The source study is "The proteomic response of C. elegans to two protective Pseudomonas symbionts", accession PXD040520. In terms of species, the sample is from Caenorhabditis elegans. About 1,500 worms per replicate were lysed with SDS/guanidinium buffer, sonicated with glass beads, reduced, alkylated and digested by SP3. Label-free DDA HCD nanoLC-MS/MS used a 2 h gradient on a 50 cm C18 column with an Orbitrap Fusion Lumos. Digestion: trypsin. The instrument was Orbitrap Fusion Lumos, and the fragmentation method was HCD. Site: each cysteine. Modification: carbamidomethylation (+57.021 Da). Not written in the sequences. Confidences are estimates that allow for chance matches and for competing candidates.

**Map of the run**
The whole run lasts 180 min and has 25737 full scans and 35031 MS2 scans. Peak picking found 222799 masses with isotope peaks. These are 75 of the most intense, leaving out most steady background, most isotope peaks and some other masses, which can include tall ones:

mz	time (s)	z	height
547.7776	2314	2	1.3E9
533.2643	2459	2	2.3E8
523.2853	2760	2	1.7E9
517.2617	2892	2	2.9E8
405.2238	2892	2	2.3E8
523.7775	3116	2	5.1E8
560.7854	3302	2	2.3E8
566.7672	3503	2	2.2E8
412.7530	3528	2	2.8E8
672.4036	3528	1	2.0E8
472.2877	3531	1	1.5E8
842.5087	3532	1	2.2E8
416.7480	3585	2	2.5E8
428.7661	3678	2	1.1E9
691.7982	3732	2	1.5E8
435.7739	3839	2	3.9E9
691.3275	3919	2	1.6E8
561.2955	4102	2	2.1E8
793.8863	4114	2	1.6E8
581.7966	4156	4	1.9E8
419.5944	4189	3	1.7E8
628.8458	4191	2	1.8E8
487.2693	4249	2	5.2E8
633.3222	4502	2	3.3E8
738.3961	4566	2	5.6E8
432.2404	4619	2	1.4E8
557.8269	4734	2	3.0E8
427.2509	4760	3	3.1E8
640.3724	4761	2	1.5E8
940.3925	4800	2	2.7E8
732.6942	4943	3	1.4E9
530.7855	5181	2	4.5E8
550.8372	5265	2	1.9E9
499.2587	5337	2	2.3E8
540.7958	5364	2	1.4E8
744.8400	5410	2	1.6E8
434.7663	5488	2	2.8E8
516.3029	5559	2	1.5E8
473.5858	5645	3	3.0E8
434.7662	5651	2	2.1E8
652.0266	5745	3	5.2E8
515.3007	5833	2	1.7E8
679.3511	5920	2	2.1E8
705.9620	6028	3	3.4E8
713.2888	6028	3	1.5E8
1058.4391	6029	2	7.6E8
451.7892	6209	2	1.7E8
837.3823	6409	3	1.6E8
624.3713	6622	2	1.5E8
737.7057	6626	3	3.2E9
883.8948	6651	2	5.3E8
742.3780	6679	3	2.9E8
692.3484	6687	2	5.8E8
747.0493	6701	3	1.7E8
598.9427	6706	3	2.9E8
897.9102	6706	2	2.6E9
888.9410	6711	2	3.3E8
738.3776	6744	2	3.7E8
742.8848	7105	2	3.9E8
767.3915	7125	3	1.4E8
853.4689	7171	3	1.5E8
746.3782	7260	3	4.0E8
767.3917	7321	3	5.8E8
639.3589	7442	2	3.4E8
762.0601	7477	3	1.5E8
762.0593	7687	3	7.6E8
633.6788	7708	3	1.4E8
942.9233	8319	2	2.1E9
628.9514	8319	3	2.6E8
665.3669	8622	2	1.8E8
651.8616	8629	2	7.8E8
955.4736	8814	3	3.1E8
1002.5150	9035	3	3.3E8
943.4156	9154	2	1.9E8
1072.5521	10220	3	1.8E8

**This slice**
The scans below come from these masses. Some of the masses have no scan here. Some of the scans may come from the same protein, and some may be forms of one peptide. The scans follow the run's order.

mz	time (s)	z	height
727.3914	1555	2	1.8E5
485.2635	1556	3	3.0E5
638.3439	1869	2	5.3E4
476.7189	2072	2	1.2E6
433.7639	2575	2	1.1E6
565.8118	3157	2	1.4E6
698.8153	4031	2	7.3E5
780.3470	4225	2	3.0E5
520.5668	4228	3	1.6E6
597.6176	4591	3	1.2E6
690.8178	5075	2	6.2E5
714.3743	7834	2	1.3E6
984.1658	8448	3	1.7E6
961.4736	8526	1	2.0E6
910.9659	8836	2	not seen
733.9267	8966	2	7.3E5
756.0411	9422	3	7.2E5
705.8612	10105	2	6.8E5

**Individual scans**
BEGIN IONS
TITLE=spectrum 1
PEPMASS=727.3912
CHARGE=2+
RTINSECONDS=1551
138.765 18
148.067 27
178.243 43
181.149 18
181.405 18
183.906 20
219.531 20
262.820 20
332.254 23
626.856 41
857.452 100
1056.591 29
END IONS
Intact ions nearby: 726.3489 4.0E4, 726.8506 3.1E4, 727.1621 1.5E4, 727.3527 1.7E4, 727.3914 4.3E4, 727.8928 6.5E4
Rank 1: NSPVAKPVTEQQR
Probability: 90%
Peak annotations: y7 (857.452), y9 (1056.591), y11²⁺ (626.856)

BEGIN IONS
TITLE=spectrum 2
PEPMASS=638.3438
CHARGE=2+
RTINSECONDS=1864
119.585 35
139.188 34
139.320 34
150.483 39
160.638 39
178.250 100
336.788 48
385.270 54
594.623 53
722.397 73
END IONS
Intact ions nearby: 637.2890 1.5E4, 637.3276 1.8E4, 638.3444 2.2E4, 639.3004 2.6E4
Rank 1: [Gln->pyro-Glu]-QAAATKPAEHIR
Probability: 60%
Peak annotations: b8 (722.397)

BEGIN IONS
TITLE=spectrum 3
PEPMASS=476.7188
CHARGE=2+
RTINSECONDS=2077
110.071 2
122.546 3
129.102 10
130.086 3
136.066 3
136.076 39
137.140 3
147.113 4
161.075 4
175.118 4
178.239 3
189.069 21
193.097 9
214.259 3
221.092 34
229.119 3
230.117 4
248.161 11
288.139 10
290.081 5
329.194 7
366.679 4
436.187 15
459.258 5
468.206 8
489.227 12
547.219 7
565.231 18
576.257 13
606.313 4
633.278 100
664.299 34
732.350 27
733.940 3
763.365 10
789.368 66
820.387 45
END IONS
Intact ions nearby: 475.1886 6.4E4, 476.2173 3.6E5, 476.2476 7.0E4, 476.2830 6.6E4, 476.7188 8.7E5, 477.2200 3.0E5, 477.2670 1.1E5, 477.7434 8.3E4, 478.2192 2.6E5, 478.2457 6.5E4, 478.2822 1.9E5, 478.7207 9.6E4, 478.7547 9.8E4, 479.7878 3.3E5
Rank 1: YGVGSCGPR
Probability: 99%
Peak annotations: y1 (175.118), y3 (329.194), y4 (489.227), y5 (576.257), y6 (633.278), y7 (732.350), y7²⁺ (366.679), y8 (789.368), b2 (221.092), a2 (193.097), precursor-NH3²⁺ (468.206), imm. Y (136.076)

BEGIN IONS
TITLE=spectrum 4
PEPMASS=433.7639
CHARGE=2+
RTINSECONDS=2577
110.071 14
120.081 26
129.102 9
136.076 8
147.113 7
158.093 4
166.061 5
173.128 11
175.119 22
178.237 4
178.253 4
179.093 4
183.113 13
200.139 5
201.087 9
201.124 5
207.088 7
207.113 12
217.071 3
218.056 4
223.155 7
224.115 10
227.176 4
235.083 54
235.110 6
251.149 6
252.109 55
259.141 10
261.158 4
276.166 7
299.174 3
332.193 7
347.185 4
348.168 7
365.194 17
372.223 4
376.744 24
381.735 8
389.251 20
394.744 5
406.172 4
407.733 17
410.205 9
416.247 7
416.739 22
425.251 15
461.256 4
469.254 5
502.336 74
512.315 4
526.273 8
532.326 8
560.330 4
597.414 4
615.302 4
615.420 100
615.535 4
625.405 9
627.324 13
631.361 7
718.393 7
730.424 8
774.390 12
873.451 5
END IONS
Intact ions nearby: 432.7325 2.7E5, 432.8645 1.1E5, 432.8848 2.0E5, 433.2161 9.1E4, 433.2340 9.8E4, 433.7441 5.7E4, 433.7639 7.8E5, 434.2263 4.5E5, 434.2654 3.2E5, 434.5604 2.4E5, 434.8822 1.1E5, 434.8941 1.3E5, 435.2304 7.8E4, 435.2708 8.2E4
Rank 1: NHLLLTR
Probability: 99%
Peak annotations: y1 (175.119), y2 (276.166), y3 (389.251), y4 (502.336), y5 (615.420), y6²⁺ (376.744), b2 (252.109), b3 (365.194), y1-NH3 (158.093), y2-NH3 (259.141), y3-NH3 (372.223), y5-H2O (597.414), b2-NH3 (235.083), b3-H2O (347.185), b3-NH3 (348.168), b4-NH3 (461.256), a2 (224.115), precursor-NH3²⁺ (425.251), internal-HL-CO (223.155), internal-LL (227.176), internal-HL (251.149), imm. H (110.071)

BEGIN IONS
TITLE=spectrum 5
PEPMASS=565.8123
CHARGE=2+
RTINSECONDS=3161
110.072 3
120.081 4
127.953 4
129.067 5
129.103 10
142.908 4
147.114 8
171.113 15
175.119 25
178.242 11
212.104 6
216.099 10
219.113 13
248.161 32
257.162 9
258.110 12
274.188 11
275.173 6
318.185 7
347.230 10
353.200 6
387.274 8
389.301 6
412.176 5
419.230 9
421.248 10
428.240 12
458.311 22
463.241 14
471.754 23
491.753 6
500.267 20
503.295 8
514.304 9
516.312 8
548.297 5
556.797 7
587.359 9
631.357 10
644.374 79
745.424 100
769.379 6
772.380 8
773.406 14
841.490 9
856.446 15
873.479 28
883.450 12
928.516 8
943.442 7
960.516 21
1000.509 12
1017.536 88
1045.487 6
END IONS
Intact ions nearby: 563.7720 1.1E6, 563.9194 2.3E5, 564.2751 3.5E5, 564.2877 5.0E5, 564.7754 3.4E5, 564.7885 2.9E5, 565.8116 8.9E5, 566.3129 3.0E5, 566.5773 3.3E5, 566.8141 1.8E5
Rank 1: IGSQTGEALVR
Probability: 99%
Peak annotations: y1 (175.119), y2 (274.188), y3 (387.274), y4 (458.311), y5 (587.359), y6 (644.374), y7 (745.424), y8 (873.479), y9 (960.516), y10 (1017.536), b2 (171.113), y2-NH3 (257.162), y8-NH3 (856.446), y8-H2O²⁺ (428.240), y9-H2O²⁺ (471.754), y10-NH3 (1000.509), y10-H2O²⁺ (500.267), internal-SQ (216.099), internal-GEA (258.110)

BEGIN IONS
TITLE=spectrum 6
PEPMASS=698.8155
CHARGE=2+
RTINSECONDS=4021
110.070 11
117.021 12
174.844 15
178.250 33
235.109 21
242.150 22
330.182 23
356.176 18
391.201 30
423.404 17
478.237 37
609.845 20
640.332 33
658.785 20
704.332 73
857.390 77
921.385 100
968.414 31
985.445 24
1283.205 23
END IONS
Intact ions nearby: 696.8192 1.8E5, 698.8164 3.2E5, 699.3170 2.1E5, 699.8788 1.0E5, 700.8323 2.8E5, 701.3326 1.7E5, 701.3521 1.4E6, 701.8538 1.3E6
Rank 1: FSLQGCPESPM[Oxidation]K
Probability: 90%
Peak annotations: y3 (391.201), y4 (478.237), y6 (704.332), y8 (921.385), b2 (235.109), y6-CH4SO (640.332), y8-CH4SO (857.390), y9-CH4SO (985.445), b3-H2O (330.182), internal-LQ (242.150)

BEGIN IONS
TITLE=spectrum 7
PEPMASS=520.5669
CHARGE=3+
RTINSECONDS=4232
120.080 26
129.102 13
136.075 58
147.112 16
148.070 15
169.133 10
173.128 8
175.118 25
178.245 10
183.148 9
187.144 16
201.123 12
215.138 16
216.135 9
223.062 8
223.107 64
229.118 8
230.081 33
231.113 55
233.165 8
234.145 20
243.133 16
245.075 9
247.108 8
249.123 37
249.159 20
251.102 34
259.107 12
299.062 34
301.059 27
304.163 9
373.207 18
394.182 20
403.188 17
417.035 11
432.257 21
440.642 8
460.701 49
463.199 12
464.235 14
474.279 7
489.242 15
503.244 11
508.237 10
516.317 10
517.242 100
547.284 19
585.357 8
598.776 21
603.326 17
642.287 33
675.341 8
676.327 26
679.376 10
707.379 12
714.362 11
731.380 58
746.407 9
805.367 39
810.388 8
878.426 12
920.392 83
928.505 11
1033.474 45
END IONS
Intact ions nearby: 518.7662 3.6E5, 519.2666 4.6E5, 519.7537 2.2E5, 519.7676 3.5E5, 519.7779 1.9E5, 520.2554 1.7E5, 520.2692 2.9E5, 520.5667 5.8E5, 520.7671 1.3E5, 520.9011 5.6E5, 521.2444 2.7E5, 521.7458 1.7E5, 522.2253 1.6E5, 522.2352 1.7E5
Rank 1: EFSYLDEEDKER
Probability: 99%
Peak annotations: y1 (175.118), y2 (304.163), y3 (432.257), y4 (547.284), y5 (676.327), y6 (805.367), y6²⁺ (403.188), y7 (920.392), y7²⁺ (460.701), y8 (1033.474), y8²⁺ (517.242), y9²⁺ (598.776), y10²⁺ (642.287), y6-H2O²⁺ (394.182), y8-H2O²⁺ (508.237), b2-H2O (259.107), a2 (249.123), internal-LD-CO (201.123), internal-SY-CO (223.107), internal-LD (229.118), internal-DE (245.075), internal-SY (251.102), imm. F (120.080), imm. Y (136.075)

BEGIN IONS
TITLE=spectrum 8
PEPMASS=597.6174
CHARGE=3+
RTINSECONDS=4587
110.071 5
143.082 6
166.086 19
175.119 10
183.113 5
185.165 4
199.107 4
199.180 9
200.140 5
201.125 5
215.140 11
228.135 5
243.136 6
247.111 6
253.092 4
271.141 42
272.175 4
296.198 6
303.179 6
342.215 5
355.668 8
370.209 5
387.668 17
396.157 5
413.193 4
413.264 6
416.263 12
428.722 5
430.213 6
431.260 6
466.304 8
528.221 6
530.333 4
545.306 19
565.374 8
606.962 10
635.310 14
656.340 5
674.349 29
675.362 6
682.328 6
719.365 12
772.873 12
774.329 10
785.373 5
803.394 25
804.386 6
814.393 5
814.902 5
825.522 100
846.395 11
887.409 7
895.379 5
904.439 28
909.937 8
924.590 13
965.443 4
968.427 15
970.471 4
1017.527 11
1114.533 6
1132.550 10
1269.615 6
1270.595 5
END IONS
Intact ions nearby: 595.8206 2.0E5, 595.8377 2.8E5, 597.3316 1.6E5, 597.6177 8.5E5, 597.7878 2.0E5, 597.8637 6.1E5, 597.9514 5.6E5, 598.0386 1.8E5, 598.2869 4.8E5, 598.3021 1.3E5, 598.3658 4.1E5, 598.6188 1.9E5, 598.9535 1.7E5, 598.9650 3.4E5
Rank 1: VM[Oxidation]FQHDLTEEEIQR
Probability: 99%
Peak annotations: y1 (175.119), y2 (303.179), y3 (416.263), y4 (545.306), y5 (674.349), y6 (803.394), y7 (904.439), y8 (1017.527), y9 (1132.550), y10 (1269.615), y10²⁺ (635.310), y12²⁺ (772.873), y13²⁺ (846.395), b2 (247.111), b6 (774.329), b6²⁺ (387.668), b7 (887.409), y5-H2O (656.340), y6-H2O (785.373), y9-H2O (1114.533), y13-CH4SO²⁺ (814.393), b2-CH4SO (183.113), internal-FQH (413.193), internal-FQHD (528.221), imm. H (110.071)

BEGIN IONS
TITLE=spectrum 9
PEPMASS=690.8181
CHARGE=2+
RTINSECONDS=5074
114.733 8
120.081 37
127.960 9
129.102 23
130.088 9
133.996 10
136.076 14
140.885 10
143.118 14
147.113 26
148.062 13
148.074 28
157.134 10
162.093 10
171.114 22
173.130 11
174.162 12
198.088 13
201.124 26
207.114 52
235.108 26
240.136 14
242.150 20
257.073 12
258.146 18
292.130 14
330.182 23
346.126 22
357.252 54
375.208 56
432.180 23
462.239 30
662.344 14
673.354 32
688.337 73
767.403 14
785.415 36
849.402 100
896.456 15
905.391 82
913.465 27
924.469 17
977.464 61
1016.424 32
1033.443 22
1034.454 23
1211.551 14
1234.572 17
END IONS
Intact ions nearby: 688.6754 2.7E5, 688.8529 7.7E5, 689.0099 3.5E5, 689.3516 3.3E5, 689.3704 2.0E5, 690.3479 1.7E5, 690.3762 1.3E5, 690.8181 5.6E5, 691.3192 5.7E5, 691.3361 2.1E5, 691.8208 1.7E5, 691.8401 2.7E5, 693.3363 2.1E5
Against scan 6, this peptide measures about 15.99 Da lighter. Shared peaks include that scan's b2. Shifted by that mass: scan 6's y3 to 375.208, y4 to 462.239, y6 to 688.337, y8 to 905.391.
Rank 1: FSLQGCPESPMK
Probability: 99%
Peak annotations: y1 (147.113), y3 (375.208), y4 (462.239), y6 (688.337), y8 (905.391), y9 (1033.443), b2 (235.108), y1-H2O (129.102), y1-NH3 (130.088), y9-NH3 (1016.424), b3-H2O (330.182), a2 (207.114), imm. F (120.081), y9 iso1 (1034.454)

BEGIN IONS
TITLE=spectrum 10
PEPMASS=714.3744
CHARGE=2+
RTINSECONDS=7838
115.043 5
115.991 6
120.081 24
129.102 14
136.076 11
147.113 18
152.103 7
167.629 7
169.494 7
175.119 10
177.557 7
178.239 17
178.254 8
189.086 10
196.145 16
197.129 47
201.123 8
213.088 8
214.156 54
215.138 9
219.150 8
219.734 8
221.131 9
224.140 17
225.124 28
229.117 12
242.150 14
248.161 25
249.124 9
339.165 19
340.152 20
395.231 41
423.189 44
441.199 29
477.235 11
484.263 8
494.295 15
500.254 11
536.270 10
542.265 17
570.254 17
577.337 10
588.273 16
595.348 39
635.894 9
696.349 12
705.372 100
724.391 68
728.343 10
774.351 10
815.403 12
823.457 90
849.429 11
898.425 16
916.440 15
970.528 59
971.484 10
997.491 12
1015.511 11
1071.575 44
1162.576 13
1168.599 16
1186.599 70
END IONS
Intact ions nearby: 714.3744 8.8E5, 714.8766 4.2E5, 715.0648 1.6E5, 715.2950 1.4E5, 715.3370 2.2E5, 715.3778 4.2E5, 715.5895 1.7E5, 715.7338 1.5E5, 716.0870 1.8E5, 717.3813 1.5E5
Rank 1: QLDTFVETVFTK
Probability: 99%
Peak annotations: y1 (147.113), y2 (248.161), y3 (395.231), y4 (494.295), y5 (595.348), y6 (724.391), y7 (823.457), y8 (970.528), y9 (1071.575), y10 (1186.599), b2 (242.150), y1-H2O (129.102), y5-H2O (577.337), y10-H2O (1168.599), b2-H2O (224.140), b2-NH3 (225.124), b3-H2O (339.165), b3-NH3 (340.152), b4-NH3 (441.199), b5-NH3 (588.273), b7-H2O (815.403), b8-H2O (916.440), b9-H2O (1015.511), b10-H2O (1162.576), a2 (214.156), precursor-H2O²⁺ (705.372), internal-TV (201.123), internal-TF-CO (221.131), internal-LD (229.117), internal-TF (249.124), internal-LDTF (477.235), imm. F (120.081)

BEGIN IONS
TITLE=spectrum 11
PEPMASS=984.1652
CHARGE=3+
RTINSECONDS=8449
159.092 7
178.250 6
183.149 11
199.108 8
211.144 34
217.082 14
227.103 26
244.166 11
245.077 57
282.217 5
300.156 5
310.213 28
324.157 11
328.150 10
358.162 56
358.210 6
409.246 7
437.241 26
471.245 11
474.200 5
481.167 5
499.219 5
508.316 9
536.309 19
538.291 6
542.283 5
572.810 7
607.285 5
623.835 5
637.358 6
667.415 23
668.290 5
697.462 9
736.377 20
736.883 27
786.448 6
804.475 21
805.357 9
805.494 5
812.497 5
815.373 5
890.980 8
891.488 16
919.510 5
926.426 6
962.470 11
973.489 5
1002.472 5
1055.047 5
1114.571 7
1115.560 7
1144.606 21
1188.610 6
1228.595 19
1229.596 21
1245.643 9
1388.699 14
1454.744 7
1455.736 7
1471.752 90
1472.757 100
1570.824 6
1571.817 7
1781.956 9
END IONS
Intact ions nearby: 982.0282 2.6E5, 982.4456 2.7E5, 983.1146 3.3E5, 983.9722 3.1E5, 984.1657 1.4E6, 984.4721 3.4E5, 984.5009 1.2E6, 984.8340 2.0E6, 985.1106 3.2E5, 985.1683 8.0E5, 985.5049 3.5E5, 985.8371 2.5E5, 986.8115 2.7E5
Rank 1: DELIADWTPEPLVPETPQDHPVLNPK
Probability: 99%
Peak annotations: y2 (244.166), y3 (358.210), y6 (667.415), y7 (804.475), y10 (1144.606), y10²⁺ (572.810), y13 (1471.752), y13²⁺ (736.377), y14 (1570.824), y16²⁺ (890.980), b2 (245.077), b3 (358.162), b4 (471.245), b5 (542.283), b8-H2O (926.426), a2 (217.082), internal-PL-CO (183.149), internal-TP (199.108), internal-PL (211.144), internal-PE (227.103), internal-IAD (300.156), internal-PLV (310.213), internal-PEP (324.157), internal-TPE (328.150), internal-PEPL (437.241), internal-ADWT (474.200), internal-PEPLV (536.309), internal-PLVPET (637.358), internal-PETPQD (668.290), imm. W (159.092), y13²⁺ iso1 (736.883), y16²⁺ iso1 (891.488), y13 iso1 (1472.757), y14 iso1 (1571.817)

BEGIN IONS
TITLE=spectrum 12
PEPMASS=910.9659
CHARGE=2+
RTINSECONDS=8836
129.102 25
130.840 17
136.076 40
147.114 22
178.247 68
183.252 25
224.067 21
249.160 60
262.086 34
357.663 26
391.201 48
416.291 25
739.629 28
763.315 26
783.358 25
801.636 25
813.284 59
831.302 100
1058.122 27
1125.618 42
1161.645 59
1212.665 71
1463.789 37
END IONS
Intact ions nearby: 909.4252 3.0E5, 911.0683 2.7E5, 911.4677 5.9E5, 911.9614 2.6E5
Rank 1: YLNM[Oxidation]ASTNFLSFIGVK
Probability: 90%
Peak annotations: y1 (147.114), y4 (416.291), y10 (1125.618), y11 (1212.665), b3 (391.201), y1-H2O (129.102), a2 (249.160), imm. Y (136.076)

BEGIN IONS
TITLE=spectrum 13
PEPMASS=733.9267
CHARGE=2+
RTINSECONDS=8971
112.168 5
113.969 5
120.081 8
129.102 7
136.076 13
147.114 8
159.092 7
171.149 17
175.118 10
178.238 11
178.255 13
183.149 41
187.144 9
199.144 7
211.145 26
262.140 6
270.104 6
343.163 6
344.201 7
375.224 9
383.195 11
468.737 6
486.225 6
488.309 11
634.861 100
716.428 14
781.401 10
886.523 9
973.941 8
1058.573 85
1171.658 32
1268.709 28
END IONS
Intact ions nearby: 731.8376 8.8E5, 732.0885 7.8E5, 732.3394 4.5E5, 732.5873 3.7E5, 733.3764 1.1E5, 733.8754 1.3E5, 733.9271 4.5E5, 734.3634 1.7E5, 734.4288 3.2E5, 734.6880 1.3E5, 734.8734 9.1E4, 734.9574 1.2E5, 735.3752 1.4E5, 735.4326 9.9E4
Rank 1: VVPLGDAVVELLDK
Probability: 99%
Peak annotations: y1 (147.114), y2 (262.140), y3 (375.224), y4 (488.309), y8 (886.523), y10 (1058.573), y11 (1171.658), y12 (1268.709), y12²⁺ (634.861), b2 (199.144), y1-H2O (129.102), a2 (171.149), internal-PL-CO (183.149), internal-PL (211.145), internal-GDAV (343.163), internal-PLGD (383.195)

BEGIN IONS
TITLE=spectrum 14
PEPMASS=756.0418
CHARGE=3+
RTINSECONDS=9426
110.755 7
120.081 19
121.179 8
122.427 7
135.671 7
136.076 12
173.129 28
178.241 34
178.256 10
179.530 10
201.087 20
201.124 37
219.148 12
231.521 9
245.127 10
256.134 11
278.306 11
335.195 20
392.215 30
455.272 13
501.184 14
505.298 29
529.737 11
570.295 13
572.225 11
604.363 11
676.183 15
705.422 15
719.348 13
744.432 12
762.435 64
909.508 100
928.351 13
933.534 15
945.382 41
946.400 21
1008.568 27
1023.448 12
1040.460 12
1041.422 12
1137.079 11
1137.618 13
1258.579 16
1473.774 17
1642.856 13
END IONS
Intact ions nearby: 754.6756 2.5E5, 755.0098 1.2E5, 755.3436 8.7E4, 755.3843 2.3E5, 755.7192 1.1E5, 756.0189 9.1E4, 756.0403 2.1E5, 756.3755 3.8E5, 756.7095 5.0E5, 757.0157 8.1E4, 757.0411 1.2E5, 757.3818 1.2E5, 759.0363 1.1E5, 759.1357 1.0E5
Rank 1: TVENAGEDELAEVFGTVIGSTK
Probability: 99%
Peak annotations: y3 (335.195), y4 (392.215), y5 (505.298), y6 (604.363), y7 (705.422), y8 (762.435), y9 (909.508), y10 (1008.568), y11 (1137.618), b2 (201.124), b9 (945.382), y8-H2O (744.432), b9-NH3 (928.351), b10-H2O (1040.460), a2 (173.129), internal-AE (201.087), imm. F (120.081)

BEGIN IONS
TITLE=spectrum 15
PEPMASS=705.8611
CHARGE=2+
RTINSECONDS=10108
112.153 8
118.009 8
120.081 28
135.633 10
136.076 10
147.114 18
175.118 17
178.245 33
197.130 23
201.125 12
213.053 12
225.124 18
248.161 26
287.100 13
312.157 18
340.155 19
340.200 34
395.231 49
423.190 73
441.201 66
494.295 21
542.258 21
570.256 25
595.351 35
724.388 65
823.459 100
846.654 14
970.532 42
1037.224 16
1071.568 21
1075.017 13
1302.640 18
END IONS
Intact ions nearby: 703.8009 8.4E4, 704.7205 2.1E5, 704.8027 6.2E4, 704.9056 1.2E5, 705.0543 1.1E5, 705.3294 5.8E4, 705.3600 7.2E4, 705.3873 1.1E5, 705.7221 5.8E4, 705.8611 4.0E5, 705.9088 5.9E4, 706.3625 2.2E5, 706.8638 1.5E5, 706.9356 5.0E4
Relative to scan 10, this peptide measures about 17.03 Da lighter. Recurring here: scan 10's y2, y3, y4, y5, y6, y7, y8 and y9. Shifted by that mass: that scan's b2 to 225.124.
Rank 1: [Gln->pyro-Glu]-QLDTFVETVFTK
Probability: 99%
Peak annotations: y1 (147.114), y2 (248.161), y3 (395.231), y4 (494.295), y5 (595.351), y6 (724.388), y7 (823.459), y8 (970.532), y9 (1071.568), b2 (225.124), b3 (340.155), b4 (441.201), b4-H2O (423.190), b5-H2O (570.256), a2 (197.130), a3 (312.157), internal-TV (201.125), imm. F (120.081)

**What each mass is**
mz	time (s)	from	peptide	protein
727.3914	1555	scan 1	NSPVAKPVTEQQR	dnj-11
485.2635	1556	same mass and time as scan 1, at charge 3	NSPVAKPVTEQQR	dnj-11
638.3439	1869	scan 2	[Gln->pyro-Glu]-QAAATKPAEHIR (uncertain)	Elongation factor-like 1 (O17944), if the peptide is right
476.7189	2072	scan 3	YGVGSCGPR	sptl-1
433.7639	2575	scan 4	NHLLLTR	sptl-1
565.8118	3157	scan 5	IGSQTGEALVR	Elongation factor-like 1 (O17944)
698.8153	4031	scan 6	FSLQGCPESPM[Oxidation]K	sptl-1
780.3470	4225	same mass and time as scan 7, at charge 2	EFSYLDEEDKER	dnj-11
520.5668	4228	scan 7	EFSYLDEEDKER	dnj-11
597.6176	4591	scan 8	VM[Oxidation]FQHDLTEEEIQR	sptl-1
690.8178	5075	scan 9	FSLQGCPESPMK	sptl-1
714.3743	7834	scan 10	QLDTFVETVFTK	sptl-1
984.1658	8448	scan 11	DELIADWTPEPLVPETPQDHPVLNPK	sptl-1
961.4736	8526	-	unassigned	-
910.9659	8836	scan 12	YLNM[Oxidation]ASTNFLSFIGVK	sptl-1
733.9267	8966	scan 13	VVPLGDAVVELLDK	Elongation factor-like 1 (O17944)
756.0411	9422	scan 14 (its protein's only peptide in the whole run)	TVENAGEDELAEVFGTVIGSTK	RNA helicase (Q688Z3) (rests on one peptide)
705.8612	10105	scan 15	[Gln->pyro-Glu]-QLDTFVETVFTK	sptl-1

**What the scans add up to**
- Scans 1 and 7: 2 peptides of DnaJ homolog subfamily C member 2 (dnj-11, Q94216). These scans cover residues 48-60 and 236-247 of its 589 residues.
- Scans 3, 4, 6, 8, 9, 10, 11, 12 and 15: 7 peptides of Serine palmitoyltransferase 1 (sptl-1, P91079). These scans cover residues 46-71, 88-103, 116-124, 374-385, 397-415 and 433-446 of its 458 residues.
- Scans 5 and 13: 2 peptides of Elongation factor-like 1 (CELE_K10C3.5, O17944). These scans cover residues 469-479 and 585-598 of its 894 residues. Scan 2 may belong here too.